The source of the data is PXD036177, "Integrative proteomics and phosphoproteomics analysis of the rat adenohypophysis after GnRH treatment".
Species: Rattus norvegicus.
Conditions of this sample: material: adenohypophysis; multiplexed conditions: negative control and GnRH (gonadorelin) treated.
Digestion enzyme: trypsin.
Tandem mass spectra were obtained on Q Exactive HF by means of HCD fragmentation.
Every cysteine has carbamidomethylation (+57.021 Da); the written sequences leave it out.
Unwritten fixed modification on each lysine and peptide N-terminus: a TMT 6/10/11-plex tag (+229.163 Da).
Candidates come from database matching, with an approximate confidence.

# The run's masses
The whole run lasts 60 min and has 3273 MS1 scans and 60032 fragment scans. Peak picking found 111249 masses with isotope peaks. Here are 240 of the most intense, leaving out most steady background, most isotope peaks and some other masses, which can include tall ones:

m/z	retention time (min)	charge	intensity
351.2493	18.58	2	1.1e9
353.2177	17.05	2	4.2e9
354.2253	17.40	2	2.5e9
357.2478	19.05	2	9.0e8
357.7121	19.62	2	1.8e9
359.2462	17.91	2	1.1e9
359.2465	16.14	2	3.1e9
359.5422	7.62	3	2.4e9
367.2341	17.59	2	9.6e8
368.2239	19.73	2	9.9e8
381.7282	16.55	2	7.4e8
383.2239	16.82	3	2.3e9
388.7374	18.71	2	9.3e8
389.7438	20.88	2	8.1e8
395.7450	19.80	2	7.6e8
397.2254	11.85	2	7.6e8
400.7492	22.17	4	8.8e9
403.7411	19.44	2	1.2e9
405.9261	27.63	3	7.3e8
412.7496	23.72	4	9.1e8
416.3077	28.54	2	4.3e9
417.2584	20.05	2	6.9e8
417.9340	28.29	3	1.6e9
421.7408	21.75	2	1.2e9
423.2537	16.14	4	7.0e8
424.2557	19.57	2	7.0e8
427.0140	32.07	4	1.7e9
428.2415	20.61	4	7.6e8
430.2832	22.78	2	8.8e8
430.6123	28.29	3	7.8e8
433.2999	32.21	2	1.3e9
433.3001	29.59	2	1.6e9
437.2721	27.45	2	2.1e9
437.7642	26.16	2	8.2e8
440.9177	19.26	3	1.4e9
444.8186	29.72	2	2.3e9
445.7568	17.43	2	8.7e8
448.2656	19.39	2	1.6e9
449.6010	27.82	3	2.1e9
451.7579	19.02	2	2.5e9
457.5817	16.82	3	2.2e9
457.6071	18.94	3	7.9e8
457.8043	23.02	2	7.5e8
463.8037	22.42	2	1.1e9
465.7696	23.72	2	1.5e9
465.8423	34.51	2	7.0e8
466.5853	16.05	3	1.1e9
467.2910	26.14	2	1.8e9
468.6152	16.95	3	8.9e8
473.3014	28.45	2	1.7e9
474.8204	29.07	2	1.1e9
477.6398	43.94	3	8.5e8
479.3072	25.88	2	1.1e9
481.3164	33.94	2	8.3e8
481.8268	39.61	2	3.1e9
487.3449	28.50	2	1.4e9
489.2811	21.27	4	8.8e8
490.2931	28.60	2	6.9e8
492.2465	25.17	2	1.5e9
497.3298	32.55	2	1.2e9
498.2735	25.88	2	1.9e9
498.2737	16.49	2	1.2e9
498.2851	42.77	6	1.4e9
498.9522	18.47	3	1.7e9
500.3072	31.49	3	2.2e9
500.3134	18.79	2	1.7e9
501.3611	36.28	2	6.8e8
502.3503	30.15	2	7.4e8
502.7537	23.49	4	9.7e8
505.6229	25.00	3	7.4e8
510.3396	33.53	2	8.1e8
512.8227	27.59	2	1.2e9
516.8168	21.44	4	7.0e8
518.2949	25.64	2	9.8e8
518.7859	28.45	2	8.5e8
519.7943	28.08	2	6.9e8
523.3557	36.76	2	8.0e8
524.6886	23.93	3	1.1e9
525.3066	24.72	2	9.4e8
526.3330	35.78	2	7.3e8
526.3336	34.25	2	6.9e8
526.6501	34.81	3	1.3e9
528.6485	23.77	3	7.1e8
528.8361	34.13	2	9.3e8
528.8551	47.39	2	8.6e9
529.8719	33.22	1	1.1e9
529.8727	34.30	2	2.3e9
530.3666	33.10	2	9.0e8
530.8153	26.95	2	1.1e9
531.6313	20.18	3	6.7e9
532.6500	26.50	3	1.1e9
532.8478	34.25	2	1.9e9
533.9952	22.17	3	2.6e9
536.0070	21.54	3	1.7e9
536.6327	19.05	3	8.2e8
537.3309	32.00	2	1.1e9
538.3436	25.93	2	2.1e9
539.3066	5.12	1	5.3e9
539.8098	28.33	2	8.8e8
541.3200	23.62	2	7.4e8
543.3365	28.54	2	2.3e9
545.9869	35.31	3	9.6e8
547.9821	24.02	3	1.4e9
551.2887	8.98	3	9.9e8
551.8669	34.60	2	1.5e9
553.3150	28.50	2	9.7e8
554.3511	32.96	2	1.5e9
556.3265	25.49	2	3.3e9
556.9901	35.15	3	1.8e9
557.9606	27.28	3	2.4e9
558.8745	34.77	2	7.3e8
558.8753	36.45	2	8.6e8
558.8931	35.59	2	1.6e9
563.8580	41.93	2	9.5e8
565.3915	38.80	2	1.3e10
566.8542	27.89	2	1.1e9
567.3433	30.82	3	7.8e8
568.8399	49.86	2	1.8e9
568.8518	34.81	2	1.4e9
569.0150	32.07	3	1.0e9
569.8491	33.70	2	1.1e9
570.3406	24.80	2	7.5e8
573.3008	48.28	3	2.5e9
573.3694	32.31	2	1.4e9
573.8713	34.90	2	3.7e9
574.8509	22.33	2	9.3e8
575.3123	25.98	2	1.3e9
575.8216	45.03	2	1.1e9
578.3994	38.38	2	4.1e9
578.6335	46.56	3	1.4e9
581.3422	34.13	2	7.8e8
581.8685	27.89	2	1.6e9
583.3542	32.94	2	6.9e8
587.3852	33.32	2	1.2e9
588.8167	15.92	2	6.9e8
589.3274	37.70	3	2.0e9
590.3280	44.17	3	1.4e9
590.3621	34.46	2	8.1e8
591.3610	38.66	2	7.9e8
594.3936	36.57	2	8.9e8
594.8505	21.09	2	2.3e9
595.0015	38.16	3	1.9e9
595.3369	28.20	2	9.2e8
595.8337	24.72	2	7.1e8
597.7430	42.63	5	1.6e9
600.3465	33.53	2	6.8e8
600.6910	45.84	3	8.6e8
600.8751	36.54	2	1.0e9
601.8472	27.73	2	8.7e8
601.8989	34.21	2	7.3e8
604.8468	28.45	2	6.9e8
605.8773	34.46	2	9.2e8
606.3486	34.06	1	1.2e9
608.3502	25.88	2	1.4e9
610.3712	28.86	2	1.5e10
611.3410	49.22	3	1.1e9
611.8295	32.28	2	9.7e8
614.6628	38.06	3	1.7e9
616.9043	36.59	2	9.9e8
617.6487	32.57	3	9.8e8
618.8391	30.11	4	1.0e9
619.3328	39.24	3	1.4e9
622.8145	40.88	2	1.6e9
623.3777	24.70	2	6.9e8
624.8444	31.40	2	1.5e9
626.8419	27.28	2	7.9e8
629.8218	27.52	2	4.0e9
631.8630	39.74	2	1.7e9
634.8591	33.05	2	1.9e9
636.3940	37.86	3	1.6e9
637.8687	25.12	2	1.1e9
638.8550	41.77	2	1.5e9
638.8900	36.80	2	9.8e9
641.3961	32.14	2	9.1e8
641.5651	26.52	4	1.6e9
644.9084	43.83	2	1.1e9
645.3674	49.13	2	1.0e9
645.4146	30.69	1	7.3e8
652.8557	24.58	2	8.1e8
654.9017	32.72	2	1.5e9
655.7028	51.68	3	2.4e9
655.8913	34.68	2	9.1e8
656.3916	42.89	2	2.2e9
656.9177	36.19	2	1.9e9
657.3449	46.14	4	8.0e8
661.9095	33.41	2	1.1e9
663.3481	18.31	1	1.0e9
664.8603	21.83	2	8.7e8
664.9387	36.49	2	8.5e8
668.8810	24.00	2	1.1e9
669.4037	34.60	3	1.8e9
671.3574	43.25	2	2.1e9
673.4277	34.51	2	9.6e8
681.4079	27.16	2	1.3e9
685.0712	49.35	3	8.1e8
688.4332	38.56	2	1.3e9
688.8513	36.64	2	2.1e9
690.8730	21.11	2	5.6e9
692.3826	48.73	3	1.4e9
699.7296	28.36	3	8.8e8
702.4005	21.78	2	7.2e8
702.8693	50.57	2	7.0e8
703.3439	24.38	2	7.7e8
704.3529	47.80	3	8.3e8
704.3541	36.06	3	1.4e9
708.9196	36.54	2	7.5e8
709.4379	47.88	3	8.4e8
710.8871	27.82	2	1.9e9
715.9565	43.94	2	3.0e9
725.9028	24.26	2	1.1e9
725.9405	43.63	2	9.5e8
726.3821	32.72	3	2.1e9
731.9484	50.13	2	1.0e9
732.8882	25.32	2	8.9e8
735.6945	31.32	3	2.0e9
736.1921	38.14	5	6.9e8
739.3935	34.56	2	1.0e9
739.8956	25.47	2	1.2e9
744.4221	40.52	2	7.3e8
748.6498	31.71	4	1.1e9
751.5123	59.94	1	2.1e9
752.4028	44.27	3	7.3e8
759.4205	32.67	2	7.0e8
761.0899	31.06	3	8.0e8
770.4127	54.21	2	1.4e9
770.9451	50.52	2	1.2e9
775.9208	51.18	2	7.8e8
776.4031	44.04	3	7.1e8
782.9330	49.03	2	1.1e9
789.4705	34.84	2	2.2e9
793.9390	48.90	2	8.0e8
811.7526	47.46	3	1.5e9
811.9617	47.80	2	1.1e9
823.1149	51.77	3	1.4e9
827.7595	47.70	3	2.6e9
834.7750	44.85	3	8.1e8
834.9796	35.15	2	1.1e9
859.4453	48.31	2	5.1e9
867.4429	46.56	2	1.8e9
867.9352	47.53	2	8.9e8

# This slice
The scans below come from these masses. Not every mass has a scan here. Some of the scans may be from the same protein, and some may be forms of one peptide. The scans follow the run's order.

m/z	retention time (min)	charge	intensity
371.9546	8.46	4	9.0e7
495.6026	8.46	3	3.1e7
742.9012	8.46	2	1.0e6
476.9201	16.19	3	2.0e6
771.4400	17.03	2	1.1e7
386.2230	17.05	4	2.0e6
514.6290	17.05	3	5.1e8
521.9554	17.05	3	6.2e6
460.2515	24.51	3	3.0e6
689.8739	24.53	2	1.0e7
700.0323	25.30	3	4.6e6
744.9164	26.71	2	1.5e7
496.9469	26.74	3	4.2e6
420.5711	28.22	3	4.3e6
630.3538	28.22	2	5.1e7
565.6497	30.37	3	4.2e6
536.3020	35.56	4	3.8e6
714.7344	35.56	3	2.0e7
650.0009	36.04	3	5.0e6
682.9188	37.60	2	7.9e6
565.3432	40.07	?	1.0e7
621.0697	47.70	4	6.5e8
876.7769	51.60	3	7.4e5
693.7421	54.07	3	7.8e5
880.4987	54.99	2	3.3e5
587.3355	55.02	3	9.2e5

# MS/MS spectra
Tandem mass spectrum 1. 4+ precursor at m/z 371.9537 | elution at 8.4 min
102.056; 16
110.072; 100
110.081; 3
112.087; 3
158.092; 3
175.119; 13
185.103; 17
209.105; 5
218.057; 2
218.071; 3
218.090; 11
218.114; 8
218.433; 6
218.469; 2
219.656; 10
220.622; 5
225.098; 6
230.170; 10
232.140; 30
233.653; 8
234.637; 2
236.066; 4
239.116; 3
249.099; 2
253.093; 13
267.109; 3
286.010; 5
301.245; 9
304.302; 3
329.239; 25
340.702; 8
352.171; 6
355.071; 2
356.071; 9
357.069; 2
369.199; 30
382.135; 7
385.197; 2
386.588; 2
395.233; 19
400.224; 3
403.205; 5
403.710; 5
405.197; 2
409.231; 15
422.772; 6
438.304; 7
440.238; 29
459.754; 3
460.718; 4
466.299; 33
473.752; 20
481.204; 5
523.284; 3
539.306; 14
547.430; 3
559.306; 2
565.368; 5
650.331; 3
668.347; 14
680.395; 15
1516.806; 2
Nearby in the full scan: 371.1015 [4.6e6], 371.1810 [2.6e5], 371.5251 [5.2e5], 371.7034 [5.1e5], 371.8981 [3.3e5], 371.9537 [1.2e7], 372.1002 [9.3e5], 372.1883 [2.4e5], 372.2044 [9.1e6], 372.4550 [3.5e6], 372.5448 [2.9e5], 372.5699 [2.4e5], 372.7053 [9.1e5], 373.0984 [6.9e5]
Explained peaks:
m/z 175.12: y1 +R
m/z 232.14: y2 +G
m/z 369.20: y3 +H
m/z 185.10: y3++
m/z 440.24: y4 +A
m/z 220.62: y4++
m/z 539.31: y5 +V
m/z 668.35: y6 +E
m/z 403.21: y7++ +H
m/z 460.72: y8++ +D
m/z 329.24: b1 +V
m/z 466.30: b2 +H
m/z 233.65: b2++
m/z 565.37: b3 +V
m/z 680.40: b4 +D
m/z 340.70: b4++
m/z 409.23: b5++ +H
m/z 473.75: b6++ +E
m/z 523.28: b7++ +V
m/z 158.09: y1-NH3
m/z 352.17: y3-NH3
m/z 650.33: y6-H2O
m/z 400.22: b5-H2O++
m/z 301.25: a1
m/z 438.30: a2
m/z 209.11: int(AH)
m/z 225.10: int(DH-CO)
m/z 239.12: int(HE-CO)
m/z 249.10: int(HE-H2O)
m/z 253.09: int(DH)
m/z 267.11: int(HE)
m/z 382.14: int(DHE)
m/z 481.20: int(VDHE)
m/z 102.06: imm(E)
m/z 110.07: imm(H)
m/z 112.09: imm(R-NH3)
m/z 230.17: whole tag
Match: VHVDHEVAHGR (prob. 99%)
Protein: Elongator complex protein 1 (Elp1, Q8VHU4)

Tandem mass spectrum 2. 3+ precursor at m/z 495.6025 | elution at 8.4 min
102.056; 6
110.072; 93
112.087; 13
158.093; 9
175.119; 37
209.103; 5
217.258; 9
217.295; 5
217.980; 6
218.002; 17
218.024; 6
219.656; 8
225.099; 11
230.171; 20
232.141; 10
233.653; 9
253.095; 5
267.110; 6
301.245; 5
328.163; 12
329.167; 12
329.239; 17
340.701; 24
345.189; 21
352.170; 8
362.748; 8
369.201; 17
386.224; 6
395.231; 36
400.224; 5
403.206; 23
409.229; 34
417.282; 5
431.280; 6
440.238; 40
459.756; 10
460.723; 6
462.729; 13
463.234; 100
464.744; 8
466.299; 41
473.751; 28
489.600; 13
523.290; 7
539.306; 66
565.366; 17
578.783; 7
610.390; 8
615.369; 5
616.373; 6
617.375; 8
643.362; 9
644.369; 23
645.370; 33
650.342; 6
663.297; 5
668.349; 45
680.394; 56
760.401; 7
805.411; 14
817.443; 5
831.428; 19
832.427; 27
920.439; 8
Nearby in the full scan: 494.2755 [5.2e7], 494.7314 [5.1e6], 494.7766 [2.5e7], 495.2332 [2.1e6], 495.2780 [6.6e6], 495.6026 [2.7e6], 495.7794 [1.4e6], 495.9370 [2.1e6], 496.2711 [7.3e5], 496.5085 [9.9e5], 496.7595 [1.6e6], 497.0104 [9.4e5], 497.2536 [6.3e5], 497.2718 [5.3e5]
Same neutral mass as scan 1, in a different charge state and at about the same time. Shared peaks include scan 1's y1, y2, y3, y4, y5, y6, y7++ and y8++.
Explained peaks:
m/z 175.12: y1 +R
m/z 232.14: y2 +G
m/z 369.20: y3 +H
m/z 440.24: y4 +A
m/z 539.31: y5 +V
m/z 668.35: y6 +E
m/z 805.41: y7 +H
m/z 403.21: y7++
m/z 920.44: y8 +D
m/z 460.72: y8++
m/z 578.78: y10++ +HV
m/z 329.24: b1 +V
m/z 466.30: b2 +H
m/z 233.65: b2++
m/z 565.37: b3 +V
m/z 680.39: b4 +D
m/z 340.70: b4++
m/z 817.44: b5 +H
m/z 409.23: b5++
m/z 473.75: b6++ +E
m/z 523.29: b7++ +V
m/z 158.09: y1-NH3
m/z 352.17: y3-NH3
m/z 650.34: y6-H2O
m/z 400.22: b5-H2O++
m/z 464.74: b6-H2O++
m/z 301.25: a1
m/z 489.60: p-H2O+++
m/z 209.10: int(AH)
m/z 225.10: int(DH-CO)
m/z 253.10: int(DH)
m/z 267.11: int(HE)
m/z 102.06: imm(E)
m/z 110.07: imm(H)
m/z 112.09: imm(R-NH3)
m/z 230.17: whole tag
Match: VHVDHEVAHGR (prob. 99%)
Protein: Elongator complex protein 1 (Elp1, Q8VHU4)

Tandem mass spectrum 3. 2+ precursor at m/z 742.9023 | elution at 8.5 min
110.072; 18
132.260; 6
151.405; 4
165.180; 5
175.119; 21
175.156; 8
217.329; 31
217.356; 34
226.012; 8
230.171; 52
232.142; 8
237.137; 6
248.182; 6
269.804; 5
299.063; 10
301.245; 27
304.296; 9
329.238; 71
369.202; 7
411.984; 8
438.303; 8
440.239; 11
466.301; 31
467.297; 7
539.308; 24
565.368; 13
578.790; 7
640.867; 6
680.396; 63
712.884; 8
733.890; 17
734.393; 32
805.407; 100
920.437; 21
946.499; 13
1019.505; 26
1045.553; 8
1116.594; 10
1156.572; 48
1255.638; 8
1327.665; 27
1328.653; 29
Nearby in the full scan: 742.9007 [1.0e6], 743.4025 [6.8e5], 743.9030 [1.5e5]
Same neutral mass as scan 1, in a different charge state and at about the same time. Shared peaks include scan 1's b2, b3, b4, y1, y2, y3, y4 and y5.
Explained peaks:
m/z 175.12: y1 +R
m/z 232.14: y2 +G
m/z 369.20: y3 +H
m/z 440.24: y4 +A
m/z 539.31: y5 +V
m/z 805.41: y7 +HE
m/z 920.44: y8 +D
m/z 1019.51: y9 +V
m/z 1156.57: y10 +H
m/z 578.79: y10++
m/z 329.24: b1 +V
m/z 466.30: b2 +H
m/z 565.37: b3 +V
m/z 680.40: b4 +D
m/z 946.50: b6 +HE
m/z 1116.59: b8 +VA
m/z 301.25: a1
m/z 438.30: a2
m/z 733.89: p-H2O++
m/z 734.39: p-NH3++
m/z 237.14: int(HV)
m/z 110.07: imm(H)
m/z 230.17: whole tag
Match: VHVDHEVAHGR (prob. 99%)
Protein: Elongator complex protein 1 (Elp1, Q8VHU4)

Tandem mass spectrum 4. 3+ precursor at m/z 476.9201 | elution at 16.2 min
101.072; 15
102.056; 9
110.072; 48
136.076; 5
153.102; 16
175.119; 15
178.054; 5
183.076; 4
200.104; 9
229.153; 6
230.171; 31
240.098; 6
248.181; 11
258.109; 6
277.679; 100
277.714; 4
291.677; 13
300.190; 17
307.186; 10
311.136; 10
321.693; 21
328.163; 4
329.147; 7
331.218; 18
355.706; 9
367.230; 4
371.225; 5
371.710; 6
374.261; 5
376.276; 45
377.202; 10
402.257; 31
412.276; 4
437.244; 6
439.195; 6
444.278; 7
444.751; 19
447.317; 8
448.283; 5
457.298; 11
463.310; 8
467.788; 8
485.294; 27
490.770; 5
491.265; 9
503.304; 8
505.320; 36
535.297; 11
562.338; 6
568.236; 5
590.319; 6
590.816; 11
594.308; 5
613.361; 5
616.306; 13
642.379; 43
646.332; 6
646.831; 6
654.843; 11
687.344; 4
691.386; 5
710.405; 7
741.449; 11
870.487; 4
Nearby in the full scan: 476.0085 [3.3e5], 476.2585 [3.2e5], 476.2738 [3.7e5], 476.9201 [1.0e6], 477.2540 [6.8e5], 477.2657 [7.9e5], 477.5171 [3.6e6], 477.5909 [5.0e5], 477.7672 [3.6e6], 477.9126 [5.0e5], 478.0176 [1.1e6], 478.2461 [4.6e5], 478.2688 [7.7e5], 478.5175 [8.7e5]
Explained peaks:
m/z 175.12: y1 +R
m/z 616.31: y5
m/z 687.34: y6 +A
m/z 613.36: b3 +FVH
m/z 307.19: b3++
m/z 371.71: b4++ +E
m/z 101.07: imm(Q)
m/z 102.06: imm(E)
m/z 110.07: imm(H)
m/z 230.17: whole tag
Match: FVHEAPSQER (prob. 90%)
Protein: Zinc finger protein (Prdm5, A0ABK0LNR1)

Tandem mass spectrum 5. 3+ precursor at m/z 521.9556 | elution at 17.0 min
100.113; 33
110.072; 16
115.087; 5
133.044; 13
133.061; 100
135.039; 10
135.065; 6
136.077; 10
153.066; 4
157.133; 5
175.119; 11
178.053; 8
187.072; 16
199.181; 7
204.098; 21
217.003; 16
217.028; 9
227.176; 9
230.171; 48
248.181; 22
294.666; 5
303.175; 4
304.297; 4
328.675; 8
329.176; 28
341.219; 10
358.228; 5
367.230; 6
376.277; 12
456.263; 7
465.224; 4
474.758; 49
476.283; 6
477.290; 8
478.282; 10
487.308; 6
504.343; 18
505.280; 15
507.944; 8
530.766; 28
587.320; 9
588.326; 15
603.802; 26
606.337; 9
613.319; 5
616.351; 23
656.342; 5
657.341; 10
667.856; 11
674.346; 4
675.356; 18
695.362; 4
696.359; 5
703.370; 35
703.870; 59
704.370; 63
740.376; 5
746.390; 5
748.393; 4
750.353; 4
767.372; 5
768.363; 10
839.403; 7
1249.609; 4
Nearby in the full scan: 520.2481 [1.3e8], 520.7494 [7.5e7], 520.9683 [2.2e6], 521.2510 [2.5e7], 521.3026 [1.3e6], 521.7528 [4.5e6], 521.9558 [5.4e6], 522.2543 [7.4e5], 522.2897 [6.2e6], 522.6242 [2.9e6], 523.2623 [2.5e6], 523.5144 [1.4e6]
Explained peaks: no ion series assigned
Match: unidentified

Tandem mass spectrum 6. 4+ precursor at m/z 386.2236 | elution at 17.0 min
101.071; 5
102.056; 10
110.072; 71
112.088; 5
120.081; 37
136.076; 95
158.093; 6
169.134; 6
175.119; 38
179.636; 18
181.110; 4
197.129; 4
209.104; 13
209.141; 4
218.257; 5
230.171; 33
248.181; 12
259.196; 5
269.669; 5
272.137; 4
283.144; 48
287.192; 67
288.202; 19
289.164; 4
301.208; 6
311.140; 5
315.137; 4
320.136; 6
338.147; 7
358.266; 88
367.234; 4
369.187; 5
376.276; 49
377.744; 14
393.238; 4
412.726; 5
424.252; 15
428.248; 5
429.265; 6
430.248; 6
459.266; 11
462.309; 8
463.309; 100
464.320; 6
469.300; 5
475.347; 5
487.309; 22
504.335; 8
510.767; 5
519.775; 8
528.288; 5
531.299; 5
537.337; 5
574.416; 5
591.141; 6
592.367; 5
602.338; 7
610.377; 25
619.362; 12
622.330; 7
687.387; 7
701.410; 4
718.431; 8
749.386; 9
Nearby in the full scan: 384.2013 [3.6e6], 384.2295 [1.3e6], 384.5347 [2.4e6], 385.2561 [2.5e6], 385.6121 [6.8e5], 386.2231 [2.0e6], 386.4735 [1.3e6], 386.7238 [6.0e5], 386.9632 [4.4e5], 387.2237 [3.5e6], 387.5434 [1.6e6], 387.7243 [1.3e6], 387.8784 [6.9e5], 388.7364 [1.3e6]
Explained peaks:
m/z 376.28: y1 +K
m/z 504.34: y2 +Q
m/z 619.36: y3 +D
m/z 718.43: y4 +V
m/z 428.25: y5++ +H
m/z 528.29: y7++ +EA
m/z 287.19: b1 +G
m/z 487.31: b3 +VT
m/z 687.39: b5 +EA
m/z 412.73: b6++ +H
m/z 519.78: b8++ +VD
m/z 602.34: y3-NH3
m/z 701.41: y4-NH3
m/z 469.30: b3-H2O
m/z 510.77: b8-H2O++
m/z 259.20: a1
m/z 358.27: a2
m/z 320.14: int(EAH-H2O)
m/z 338.15: int(EAH)
m/z 101.07: imm(Q)
m/z 102.06: imm(E)
m/z 110.07: imm(H)
m/z 230.17: whole tag
Match: GVTEAHVDQK (prob. 99%)
Protein: ES1 protein homolog, mitochondrial (P56571)

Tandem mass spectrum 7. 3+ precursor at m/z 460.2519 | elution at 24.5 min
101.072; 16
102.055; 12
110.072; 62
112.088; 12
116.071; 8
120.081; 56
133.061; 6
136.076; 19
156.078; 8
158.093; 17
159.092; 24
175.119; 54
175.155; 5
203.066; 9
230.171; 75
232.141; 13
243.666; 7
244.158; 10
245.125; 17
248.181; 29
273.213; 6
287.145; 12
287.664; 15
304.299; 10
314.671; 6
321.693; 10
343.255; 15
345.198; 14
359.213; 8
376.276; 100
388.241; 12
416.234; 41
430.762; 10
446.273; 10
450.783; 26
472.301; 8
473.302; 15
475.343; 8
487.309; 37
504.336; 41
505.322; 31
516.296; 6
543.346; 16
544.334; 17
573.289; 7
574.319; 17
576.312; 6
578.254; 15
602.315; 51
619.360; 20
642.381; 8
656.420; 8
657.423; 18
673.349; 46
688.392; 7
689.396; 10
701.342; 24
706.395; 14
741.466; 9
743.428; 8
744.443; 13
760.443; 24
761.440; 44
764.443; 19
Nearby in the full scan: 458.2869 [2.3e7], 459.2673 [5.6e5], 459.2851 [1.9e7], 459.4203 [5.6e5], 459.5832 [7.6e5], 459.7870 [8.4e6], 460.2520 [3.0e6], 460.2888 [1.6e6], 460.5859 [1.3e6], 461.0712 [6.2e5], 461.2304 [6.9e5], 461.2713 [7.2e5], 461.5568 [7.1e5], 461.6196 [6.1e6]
Explained peaks:
m/z 376.28: y1 +K
m/z 504.34: y2 +Q
m/z 619.36: y3 +D
m/z 706.40: y4 +S
m/z 345.20: b1 +D
m/z 416.23: b2 +A
m/z 602.32: b3 +W
m/z 673.35: b4 +A
m/z 487.31: y2-NH3
m/z 244.16: y2-NH3++
m/z 388.24: a2
m/z 574.32: a3
m/z 101.07: imm(Q)
m/z 159.09: imm(W)
m/z 230.17: whole tag
Match: DAWASDQK (prob. 99%)
Protein: VPS35 endosomal protein-sorting factor-like (Vps35l, Q5XI83)

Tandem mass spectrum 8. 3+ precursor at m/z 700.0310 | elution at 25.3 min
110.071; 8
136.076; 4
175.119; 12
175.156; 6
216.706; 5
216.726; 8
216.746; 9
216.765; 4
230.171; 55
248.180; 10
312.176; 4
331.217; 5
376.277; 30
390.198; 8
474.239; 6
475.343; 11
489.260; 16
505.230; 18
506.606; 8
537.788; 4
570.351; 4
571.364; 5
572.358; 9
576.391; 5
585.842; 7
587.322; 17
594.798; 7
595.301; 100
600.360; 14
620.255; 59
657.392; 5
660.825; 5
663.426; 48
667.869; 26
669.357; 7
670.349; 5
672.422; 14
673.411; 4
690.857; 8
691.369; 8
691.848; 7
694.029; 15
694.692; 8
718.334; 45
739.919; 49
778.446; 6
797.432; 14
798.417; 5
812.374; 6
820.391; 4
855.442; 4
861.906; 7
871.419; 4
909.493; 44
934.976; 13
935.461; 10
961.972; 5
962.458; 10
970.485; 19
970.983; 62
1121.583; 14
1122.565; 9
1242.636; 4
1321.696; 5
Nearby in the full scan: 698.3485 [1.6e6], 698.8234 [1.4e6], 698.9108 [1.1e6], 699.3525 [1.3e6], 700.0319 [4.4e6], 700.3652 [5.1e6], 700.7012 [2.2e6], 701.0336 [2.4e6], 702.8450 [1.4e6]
Explained peaks:
m/z 376.28: y1 +K
m/z 475.34: y2 +V
m/z 576.39: y3 +T
m/z 663.43: y4 +S
m/z 778.45: y5 +D
m/z 909.49: y6 +M
m/z 1121.58: y8 +PD
m/z 739.92: y9++ +K
m/z 797.43: y10++ +D
m/z 390.20: b1 +C
m/z 505.23: b2 +D
m/z 620.26: b3 +D
m/z 489.26: b4++ +K
m/z 537.79: b5++ +P
m/z 595.30: b6++ +D
m/z 660.83: b7++ +M
m/z 718.33: b8++ +D
m/z 812.37: b10++ +ST
m/z 861.91: b11++ +V
m/z 694.03: p-H2O+++
m/z 230.17: whole tag
Match: CDDKPDMDSTVK (prob. 99%)
Protein: Elongator complex protein 1 (Elp1, Q8VHU4)

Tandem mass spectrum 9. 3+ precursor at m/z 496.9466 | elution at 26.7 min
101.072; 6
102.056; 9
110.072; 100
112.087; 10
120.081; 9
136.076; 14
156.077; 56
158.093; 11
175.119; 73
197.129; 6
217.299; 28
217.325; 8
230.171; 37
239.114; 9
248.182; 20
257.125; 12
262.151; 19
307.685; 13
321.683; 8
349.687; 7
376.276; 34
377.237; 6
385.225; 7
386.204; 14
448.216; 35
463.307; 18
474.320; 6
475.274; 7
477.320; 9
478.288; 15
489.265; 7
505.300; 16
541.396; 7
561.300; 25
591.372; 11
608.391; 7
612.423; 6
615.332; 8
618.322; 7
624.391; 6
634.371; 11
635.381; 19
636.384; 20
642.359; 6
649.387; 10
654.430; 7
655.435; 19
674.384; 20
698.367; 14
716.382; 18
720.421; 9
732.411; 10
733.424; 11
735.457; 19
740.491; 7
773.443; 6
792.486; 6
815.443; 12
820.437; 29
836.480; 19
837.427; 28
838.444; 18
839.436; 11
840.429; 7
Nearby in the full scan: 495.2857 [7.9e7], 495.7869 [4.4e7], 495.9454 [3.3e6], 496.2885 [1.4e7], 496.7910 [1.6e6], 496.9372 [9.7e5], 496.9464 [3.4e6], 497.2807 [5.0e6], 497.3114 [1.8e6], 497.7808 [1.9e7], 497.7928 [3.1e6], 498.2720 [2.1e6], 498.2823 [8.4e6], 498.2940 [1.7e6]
Explained peaks:
m/z 175.12: y1 +R
m/z 448.22: y4 +GSE
m/z 561.30: y5 +I
m/z 674.38: y6 +L
m/z 773.44: y7 +V
m/z 615.33: b4
m/z 716.38: b5 +T
m/z 815.44: b6 +V
m/z 158.09: y1-NH3
m/z 698.37: b5-H2O
m/z 386.20: int(QGTV)
m/z 101.07: imm(Q)
m/z 102.06: imm(E)
m/z 112.09: imm(R-NH3)
m/z 230.17: whole tag
Match: AEQGTVLIGSER (prob. 99%)
Protein: Elongator complex protein 1 (Elp1, Q8VHU4)

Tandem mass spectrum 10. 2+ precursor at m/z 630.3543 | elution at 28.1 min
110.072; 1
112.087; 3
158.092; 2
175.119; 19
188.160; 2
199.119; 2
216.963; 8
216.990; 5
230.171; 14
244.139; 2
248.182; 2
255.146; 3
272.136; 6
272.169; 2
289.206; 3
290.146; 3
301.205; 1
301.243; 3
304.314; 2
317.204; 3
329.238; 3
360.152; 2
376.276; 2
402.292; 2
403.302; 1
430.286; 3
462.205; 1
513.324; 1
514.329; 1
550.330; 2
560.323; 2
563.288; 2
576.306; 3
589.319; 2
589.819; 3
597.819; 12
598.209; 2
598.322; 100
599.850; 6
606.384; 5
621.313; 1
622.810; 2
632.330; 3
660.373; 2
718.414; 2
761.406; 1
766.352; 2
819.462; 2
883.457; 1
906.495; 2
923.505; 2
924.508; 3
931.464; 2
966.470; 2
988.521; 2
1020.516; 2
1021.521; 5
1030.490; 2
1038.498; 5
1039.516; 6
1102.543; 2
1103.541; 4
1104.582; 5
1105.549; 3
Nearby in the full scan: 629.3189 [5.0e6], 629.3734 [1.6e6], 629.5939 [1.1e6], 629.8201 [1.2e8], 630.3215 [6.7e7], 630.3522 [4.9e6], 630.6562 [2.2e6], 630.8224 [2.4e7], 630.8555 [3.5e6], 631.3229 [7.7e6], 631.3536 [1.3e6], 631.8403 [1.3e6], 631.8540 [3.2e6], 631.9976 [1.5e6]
Explained peaks:
m/z 175.12: y1 +R
m/z 272.17: y2 +P
m/z 931.46: y8
m/z 329.24: b1 +V
m/z 761.41: b5
m/z 988.52: b7 +IN
m/z 158.09: y1-NH3
m/z 255.15: y2-NH3
m/z 301.24: a1
m/z 112.09: imm(R-NH3)
m/z 230.17: whole tag
Match: VAMETINPR (prob. 90%)
Protein: Elongator complex protein 1 (Elp1, Q8VHU4)

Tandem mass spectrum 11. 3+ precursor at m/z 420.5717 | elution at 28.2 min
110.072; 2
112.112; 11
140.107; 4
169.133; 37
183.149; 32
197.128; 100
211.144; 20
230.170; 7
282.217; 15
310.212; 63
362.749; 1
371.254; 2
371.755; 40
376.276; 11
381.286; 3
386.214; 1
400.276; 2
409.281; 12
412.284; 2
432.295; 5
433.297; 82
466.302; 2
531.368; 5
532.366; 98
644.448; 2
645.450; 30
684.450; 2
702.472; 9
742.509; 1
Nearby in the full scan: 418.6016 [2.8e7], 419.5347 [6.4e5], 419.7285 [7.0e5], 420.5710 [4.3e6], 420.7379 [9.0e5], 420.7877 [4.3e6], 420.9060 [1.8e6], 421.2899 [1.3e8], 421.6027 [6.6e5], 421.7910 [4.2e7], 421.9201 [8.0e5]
Explained peaks:
m/z 386.21: y3 +NPR
m/z 400.28: b2 +VA
m/z 230.17: whole tag
Match: VAMETINPR (prob. 90%)
Protein: Elongator complex protein 1 (Elp1, Q8VHU4)

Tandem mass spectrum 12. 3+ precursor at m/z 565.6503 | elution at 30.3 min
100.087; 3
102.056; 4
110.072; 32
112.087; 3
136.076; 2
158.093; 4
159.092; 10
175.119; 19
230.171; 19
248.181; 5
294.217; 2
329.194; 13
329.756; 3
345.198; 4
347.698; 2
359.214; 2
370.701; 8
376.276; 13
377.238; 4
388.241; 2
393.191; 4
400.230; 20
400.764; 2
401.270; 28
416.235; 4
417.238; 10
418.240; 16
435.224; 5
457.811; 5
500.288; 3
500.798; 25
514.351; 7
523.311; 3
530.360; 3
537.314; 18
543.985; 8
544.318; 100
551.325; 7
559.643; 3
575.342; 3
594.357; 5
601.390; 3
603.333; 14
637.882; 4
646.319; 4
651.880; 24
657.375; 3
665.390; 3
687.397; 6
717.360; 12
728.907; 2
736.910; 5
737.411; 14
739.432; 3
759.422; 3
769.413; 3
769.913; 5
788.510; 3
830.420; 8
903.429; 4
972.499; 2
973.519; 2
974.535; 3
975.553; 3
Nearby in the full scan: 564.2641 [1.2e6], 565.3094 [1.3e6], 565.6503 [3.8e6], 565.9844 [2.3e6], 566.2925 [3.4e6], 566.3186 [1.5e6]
Explained peaks:
m/z 175.12: y1 +R
m/z 393.19: y3 +AM(ox)
m/z 294.22: b1++ +K
m/z 401.27: b3++ +VD
m/z 457.81: b4++ +L
m/z 514.35: b5++ +I
m/z 651.88: b7++ +CD
m/z 687.40: b8++ +A
m/z 158.09: y1-NH3
m/z 329.19: y3-CH4SO
m/z 830.42: y7-CH4SO
m/z 544.32: p-CH4SO+++
m/z 559.64: p-H2O+++
m/z 112.09: imm(R-NH3)
m/z 230.17: whole tag
Match: KVDLICDAM(ox)R (prob. 99%)
Protein: Elongator complex protein 1 (Elp1, Q8VHU4)

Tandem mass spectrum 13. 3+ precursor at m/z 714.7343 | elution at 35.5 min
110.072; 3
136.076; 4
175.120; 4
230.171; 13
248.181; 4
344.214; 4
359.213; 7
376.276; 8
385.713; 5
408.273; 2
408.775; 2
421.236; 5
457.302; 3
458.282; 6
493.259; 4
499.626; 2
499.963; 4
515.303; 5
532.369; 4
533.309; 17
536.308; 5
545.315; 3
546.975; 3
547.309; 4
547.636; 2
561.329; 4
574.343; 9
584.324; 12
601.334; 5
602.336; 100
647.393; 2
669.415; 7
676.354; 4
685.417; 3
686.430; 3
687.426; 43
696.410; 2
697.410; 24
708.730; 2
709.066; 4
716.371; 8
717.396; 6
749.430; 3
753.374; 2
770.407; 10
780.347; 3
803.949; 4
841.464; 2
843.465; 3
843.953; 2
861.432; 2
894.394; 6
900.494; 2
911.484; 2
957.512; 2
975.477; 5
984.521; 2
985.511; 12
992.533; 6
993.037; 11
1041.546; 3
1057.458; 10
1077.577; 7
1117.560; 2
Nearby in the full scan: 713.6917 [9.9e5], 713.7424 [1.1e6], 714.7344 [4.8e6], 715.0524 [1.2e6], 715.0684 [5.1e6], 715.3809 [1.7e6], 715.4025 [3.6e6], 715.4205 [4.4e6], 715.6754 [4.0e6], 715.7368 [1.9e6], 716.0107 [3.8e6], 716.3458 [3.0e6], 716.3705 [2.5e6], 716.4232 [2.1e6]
Explained peaks:
m/z 376.28: y1 +K
m/z 536.31: y2 +C
m/z 533.31: y5++ +GKD
m/z 843.47: y11++
m/z 344.21: b1 +N
m/z 457.30: b2 +L
m/z 1077.58: b8
m/z 803.95: b11++ +GKD
m/z 1117.56: b9-NH3
m/z 708.73: p-H2O+++
m/z 709.07: p-NH3+++
m/z 230.17: whole tag
Match: NLSTFAVDGKDCK (prob. 90%)
Protein: ES1 protein homolog, mitochondrial (P56571)
Another precursor seems to contribute: M(ox)ALDGQNIYNACCTLR [z=3] - y1 175.12, b3 561.33, b4 676.35, y6 780.35, b6 861.43, y7 894.39, b7 975.48, y8 1057.46

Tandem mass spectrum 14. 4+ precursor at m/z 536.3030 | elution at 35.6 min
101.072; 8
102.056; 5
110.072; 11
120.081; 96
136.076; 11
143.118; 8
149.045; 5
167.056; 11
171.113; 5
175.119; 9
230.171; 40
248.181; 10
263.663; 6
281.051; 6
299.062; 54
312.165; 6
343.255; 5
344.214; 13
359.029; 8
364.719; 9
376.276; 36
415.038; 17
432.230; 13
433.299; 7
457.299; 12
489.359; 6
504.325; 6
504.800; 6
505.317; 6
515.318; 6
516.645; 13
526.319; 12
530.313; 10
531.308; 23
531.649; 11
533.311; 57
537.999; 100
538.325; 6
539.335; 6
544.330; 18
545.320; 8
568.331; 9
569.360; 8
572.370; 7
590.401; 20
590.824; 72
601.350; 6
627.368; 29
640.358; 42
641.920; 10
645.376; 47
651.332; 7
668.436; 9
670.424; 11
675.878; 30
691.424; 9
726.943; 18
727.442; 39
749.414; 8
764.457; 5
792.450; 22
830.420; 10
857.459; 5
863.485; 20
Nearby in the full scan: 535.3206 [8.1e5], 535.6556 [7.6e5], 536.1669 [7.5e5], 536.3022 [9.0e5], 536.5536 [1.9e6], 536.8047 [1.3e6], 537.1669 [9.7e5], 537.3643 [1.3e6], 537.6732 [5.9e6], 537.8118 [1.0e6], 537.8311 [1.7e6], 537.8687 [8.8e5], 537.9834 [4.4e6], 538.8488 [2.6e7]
The same neutral mass as scan 13, in a different charge state and at about the same time. The peaks in common include that scan's b1, b2, y1 and y5++.
Explained peaks:
m/z 376.28: y1 +K
m/z 651.33: y3 +DC
m/z 504.80: y4++ +K
m/z 533.31: y5++ +G
m/z 590.82: y6++ +D
m/z 640.36: y7++ +V
m/z 675.88: y8++ +A
m/z 749.41: y9++ +F
m/z 344.21: b1 +N
m/z 457.30: b2 +L
m/z 544.33: b3 +S
m/z 645.38: b4 +T
m/z 792.45: b5 +F
m/z 863.49: b6 +A
m/z 526.32: b3-H2O
m/z 627.37: b4-H2O
m/z 143.12: int(AV-CO)
m/z 171.11: int(AV)
m/z 530.31: int(DGK)
m/z 120.08: imm(F)
m/z 230.17: whole tag
Match: NLSTFAVDGKDCK (prob. 99%)
Protein: ES1 protein homolog, mitochondrial (P56571)

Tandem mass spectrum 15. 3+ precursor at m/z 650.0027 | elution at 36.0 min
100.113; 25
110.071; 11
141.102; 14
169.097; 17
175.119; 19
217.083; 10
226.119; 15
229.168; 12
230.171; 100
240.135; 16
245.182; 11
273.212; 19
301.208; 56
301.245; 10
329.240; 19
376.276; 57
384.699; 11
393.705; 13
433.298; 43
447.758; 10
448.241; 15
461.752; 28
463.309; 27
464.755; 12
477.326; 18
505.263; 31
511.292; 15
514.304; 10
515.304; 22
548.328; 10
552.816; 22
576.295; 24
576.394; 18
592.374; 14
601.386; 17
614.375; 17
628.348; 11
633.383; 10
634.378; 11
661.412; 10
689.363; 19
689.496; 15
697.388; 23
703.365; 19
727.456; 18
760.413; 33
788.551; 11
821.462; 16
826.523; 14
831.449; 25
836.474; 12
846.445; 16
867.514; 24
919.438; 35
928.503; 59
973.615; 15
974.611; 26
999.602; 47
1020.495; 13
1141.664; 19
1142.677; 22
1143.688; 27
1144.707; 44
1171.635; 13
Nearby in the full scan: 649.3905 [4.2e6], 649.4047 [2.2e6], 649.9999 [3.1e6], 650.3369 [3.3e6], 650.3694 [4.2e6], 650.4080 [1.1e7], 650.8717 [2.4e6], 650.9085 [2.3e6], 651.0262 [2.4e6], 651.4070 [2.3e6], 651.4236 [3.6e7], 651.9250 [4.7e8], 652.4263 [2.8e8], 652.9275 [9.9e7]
Explained peaks:
m/z 175.12: y1 +R
m/z 576.30: y4 +QIC
m/z 760.41: y6 +AI
m/z 831.45: y7 +A
m/z 928.50: y8 +P
m/z 464.76: y8++
m/z 448.24: b2 +MS
m/z 505.26: b3 +G
m/z 703.37: b5 +PT
m/z 919.44: b7 +TD
m/z 1020.50: b8 +T
m/z 240.14: int(PAA)
m/z 230.17: whole tag
Match: MSGPTTDTPAAIQICR (prob. 99%)
Protein: Isoform 1 of Cytosolic acyl coenzyme A thioester hydrolase (Acot7, Q64559-1) (or a close relative)

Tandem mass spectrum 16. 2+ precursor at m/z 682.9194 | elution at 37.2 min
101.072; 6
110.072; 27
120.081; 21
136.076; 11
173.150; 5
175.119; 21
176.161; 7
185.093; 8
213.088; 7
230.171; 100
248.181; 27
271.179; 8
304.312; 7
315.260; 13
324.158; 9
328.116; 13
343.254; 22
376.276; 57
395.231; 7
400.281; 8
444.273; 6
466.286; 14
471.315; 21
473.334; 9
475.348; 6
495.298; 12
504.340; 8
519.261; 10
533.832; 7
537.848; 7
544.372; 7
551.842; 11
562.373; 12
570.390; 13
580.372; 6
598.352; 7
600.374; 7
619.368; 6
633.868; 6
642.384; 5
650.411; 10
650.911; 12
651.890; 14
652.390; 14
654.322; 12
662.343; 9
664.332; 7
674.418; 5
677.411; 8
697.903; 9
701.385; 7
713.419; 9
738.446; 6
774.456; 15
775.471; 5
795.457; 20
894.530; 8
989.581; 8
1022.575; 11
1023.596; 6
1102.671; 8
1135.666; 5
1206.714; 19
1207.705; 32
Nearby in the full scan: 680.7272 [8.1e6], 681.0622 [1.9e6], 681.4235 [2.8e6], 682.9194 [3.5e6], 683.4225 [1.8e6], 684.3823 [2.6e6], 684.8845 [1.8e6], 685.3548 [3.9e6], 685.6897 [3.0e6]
Explained peaks:
m/z 376.28: y1 +K
m/z 580.37: y3 +GF
m/z 738.45: y5 +GT
m/z 795.46: y6 +G
m/z 894.53: y7 +V
m/z 1022.58: y9 +GA
m/z 343.25: b1 +L
m/z 400.28: b2 +G
m/z 471.32: b3 +A
m/z 570.39: b4 +V
m/z 989.58: b9
m/z 315.26: a1
m/z 674.42: p-NH3++
m/z 120.08: imm(F)
m/z 230.17: whole tag
Match: LGAVGGTGFK (prob. 99%)
Protein: Elongator complex protein 1 (Elp1, Q8VHU4)

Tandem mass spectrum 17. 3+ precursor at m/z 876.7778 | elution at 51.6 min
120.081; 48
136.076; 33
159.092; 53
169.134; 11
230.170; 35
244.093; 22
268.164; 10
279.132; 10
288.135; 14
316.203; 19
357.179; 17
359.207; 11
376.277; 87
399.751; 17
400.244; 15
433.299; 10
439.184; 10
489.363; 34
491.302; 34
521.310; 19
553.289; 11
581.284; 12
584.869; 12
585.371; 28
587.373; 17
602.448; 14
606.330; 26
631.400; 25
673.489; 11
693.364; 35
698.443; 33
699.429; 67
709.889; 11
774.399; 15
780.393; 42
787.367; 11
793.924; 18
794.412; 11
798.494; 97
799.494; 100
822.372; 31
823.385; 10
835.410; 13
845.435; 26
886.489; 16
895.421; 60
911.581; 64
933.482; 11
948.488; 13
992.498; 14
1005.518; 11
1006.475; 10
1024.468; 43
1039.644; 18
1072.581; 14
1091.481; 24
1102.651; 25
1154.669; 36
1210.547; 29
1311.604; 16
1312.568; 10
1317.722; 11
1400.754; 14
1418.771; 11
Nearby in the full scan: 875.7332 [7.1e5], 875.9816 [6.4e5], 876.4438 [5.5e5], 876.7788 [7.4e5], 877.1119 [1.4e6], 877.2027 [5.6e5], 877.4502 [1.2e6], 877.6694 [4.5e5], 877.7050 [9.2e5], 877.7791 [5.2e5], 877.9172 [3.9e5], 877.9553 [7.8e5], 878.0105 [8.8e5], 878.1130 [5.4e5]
Explained peaks:
m/z 376.28: y1 +K
m/z 491.30: y2 +D
m/z 606.33: y3 +D
m/z 693.36: y4 +S
m/z 780.39: y5 +S
m/z 895.42: y6 +D
m/z 1024.47: y7 +E
m/z 1210.55: y8 +W
m/z 1311.60: y9 +T
m/z 359.21: b1 +E
m/z 585.37: b3 +LL
m/z 699.43: b4 +N
m/z 798.49: b5 +V
m/z 911.58: b6 +I
m/z 1039.64: b7 +Q
m/z 1154.67: b8 +D
m/z 1317.72: b9 +Y
m/z 1418.77: b10 +T
m/z 1400.75: b10-H2O
m/z 244.09: int(QD)
m/z 288.14: int(TW)
m/z 357.18: int(IQD)
m/z 136.08: imm(Y)
m/z 159.09: imm(W)
m/z 230.17: whole tag
m/z 799.49: b5 13C
Match: ELLNVIQDYTWEDSSDDK (prob. 99%)
Protein: VPS35 endosomal protein-sorting factor-like (Vps35l, Q5XI83)

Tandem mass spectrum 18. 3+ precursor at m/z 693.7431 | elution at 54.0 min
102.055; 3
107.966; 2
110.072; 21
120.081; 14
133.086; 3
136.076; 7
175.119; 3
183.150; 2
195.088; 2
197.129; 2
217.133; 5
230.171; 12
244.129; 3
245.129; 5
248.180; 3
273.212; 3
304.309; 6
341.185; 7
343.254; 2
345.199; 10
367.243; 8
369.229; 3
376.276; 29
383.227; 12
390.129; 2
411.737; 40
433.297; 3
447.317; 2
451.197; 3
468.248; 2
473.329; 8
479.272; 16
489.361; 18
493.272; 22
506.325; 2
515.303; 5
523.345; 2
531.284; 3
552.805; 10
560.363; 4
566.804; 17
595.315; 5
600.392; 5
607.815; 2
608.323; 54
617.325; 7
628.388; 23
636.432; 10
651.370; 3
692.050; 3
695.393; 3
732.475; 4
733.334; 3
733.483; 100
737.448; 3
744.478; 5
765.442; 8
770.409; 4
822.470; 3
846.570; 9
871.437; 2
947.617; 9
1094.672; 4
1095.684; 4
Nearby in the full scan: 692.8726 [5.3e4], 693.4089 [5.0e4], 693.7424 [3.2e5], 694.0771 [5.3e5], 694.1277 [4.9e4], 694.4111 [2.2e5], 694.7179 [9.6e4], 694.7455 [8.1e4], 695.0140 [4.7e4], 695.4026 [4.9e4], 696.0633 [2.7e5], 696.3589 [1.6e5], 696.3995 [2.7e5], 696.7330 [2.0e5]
Explained peaks:
m/z 376.28: y1 +K
m/z 489.36: y2 +L
m/z 636.43: y3 +F
m/z 733.48: y4 +P
m/z 367.24: y4++
m/z 846.57: y5 +L
m/z 947.62: y6 +T
m/z 1094.67: y7 +F
m/z 345.20: b1 +N(deam)
m/z 515.30: b3 +GL
m/z 628.39: b4 +L
m/z 765.44: b5 +H
m/z 383.23: b5++
m/z 822.47: b6 +G
m/z 411.74: b6++
m/z 493.27: b7++ +Y
m/z 566.80: b8++ +F
m/z 617.33: b9++ +T
m/z 608.32: b9-H2O++
m/z 600.39: a4
m/z 737.45: a5
m/z 195.09: int(HG)
m/z 217.13: int(PF-CO)
m/z 245.13: int(PF)
m/z 110.07: imm(H)
m/z 120.08: imm(F)
m/z 136.08: imm(Y)
m/z 230.17: whole tag
m/z 1095.68: y7 13C
Match: N(deam)GLLHGYFTLPFLK (prob. 99%)
Protein: Elongator complex protein 1 (Elp1, Q8VHU4)

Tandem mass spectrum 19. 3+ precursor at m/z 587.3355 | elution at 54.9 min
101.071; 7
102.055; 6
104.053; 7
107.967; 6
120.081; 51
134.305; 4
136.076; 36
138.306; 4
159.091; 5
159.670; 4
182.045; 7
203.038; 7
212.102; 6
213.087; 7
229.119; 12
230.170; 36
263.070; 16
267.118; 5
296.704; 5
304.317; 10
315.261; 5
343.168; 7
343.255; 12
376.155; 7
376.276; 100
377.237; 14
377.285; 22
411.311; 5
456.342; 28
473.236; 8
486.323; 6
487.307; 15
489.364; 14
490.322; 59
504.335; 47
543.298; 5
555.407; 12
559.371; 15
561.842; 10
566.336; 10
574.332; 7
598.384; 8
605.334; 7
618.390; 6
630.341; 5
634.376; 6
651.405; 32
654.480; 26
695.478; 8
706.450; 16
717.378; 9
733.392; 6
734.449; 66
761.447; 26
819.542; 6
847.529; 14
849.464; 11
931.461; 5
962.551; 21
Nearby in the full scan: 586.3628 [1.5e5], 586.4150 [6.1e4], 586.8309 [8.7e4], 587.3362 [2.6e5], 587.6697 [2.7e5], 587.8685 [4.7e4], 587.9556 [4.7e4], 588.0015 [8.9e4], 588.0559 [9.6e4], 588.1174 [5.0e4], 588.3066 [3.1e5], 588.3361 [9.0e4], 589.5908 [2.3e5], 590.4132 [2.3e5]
Explained peaks:
m/z 376.28: y1 +K
m/z 504.34: y2 +Q
m/z 651.41: y3 +F
m/z 377.24: b1 +F
m/z 490.32: b2 +L
m/z 734.45: b4 +PF
m/z 847.53: b5 +L
m/z 962.55: b6 +D
m/z 486.32: y2-H2O
m/z 487.31: y2-NH3
m/z 634.38: y3-NH3
m/z 849.46: y5-CH4SO
m/z 706.45: a4
m/z 229.12: int(LD)
m/z 263.07: int(DM(ox))
m/z 376.16: int(LDM(ox))
m/z 101.07: imm(Q)
m/z 104.05: imm(M)
m/z 120.08: imm(F)
m/z 230.17: whole tag
Match: FLPFLDM(ox)FQK (prob. 99%)
Protein: VPS35 endosomal protein-sorting factor-like (Vps35l, Q5XI83)

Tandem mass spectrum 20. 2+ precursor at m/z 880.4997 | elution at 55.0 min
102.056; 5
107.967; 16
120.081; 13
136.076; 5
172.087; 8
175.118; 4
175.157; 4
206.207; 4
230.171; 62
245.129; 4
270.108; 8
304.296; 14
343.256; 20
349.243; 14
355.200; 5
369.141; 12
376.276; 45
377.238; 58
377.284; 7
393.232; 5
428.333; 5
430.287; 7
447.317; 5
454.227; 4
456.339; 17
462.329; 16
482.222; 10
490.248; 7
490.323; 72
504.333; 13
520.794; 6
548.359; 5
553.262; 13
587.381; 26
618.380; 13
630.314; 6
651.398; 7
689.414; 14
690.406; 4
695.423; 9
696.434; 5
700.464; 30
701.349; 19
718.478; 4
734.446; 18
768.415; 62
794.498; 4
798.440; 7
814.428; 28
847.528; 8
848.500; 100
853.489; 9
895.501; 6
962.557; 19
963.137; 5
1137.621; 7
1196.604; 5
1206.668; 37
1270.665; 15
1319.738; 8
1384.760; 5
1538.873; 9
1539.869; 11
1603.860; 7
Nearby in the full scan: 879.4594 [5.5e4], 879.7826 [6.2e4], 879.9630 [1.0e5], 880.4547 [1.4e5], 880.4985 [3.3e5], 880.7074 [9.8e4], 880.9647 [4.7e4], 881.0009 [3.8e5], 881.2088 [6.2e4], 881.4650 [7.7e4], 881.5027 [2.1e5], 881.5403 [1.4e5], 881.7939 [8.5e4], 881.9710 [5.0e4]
The same neutral mass as scan 19, in a different charge state and at about the same time. The peaks in common include that scan's b1, b2, b4, b5, b6, y1, y2 and y3.
Explained peaks:
m/z 376.28: y1 +K
m/z 504.33: y2 +Q
m/z 651.40: y3 +F
m/z 798.44: y4 +M(ox)
m/z 1270.67: y8
m/z 377.24: b1 +F
m/z 490.32: b2 +L
m/z 587.38: b3 +P
m/z 734.45: b4 +F
m/z 847.53: b5 +L
m/z 962.56: b6 +D
m/z 1206.67: y8-CH4SO
m/z 349.24: a1
m/z 462.33: a2
m/z 848.50: p-CH4SO++
m/z 120.08: imm(F)
m/z 230.17: whole tag
Match: FLPFLDM(ox)FQK (prob. 99%)
Protein: VPS35 endosomal protein-sorting factor-like (Vps35l, Q5XI83)

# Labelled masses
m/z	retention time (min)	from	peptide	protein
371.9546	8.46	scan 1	VHVDHEVAHGR	Elp1
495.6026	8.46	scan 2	VHVDHEVAHGR	Elp1
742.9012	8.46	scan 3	VHVDHEVAHGR	Elp1
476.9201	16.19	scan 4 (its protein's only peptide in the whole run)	FVHEAPSQER	Prdm5 (rests on one peptide)
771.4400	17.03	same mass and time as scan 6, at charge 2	GVTEAHVDQK	ES1 protein homolog, mitochondrial (P56571)
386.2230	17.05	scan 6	GVTEAHVDQK	ES1 protein homolog, mitochondrial (P56571)
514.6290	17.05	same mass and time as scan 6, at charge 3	GVTEAHVDQK	ES1 protein homolog, mitochondrial (P56571)
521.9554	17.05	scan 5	unknown	-
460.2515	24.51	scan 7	DAWASDQK	Vps35l
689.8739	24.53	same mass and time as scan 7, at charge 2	DAWASDQK	Vps35l
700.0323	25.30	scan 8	CDDKPDMDSTVK	Elp1
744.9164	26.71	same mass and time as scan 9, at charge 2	AEQGTVLIGSER	Elp1
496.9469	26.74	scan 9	AEQGTVLIGSER	Elp1
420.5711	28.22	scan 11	VAMETINPR	Elp1
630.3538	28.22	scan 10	VAMETINPR	Elp1
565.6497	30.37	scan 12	KVDLICDAM(ox)R	Elp1
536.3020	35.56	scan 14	NLSTFAVDGKDCK	ES1 protein homolog, mitochondrial (P56571)
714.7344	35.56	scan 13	NLSTFAVDGKDCK	ES1 protein homolog, mitochondrial (P56571)
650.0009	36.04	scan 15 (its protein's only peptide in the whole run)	MSGPTTDTPAAIQICR	Acot7 (or a close relative) (rests on one peptide)
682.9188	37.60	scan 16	LGAVGGTGFK	Elp1
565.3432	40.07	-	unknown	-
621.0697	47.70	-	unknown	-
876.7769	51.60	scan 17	ELLNVIQDYTWEDSSDDK	Vps35l
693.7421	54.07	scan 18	N(deam)GLLHGYFTLPFLK	Elp1
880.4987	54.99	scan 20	FLPFLDM(ox)FQK	Vps35l
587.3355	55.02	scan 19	FLPFLDM(ox)FQK	Vps35l

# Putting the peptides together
- Scans 1, 2, 3, 8, 9, 10, 11, 12, 16 and 18: 7 peptides of Elongator complex protein 1 (Elp1, Q8VHU4). These scans cover residues 28-39, 271-284, 451-472, 814-832 and 1150-1160 of its 1331 residues.
- Scans 6, 13 and 14: 2 peptides of ES1 protein homolog, mitochondrial (P56571). These scans cover residues 140-152 and 222-231 of its 266 residues.
- Scans 7, 17, 19 and 20: 3 peptides of VPS35 endosomal protein-sorting factor-like (Vps35l, Q5XI83). These scans cover residues 197-204, 569-578 and 773-790 of its 936 residues.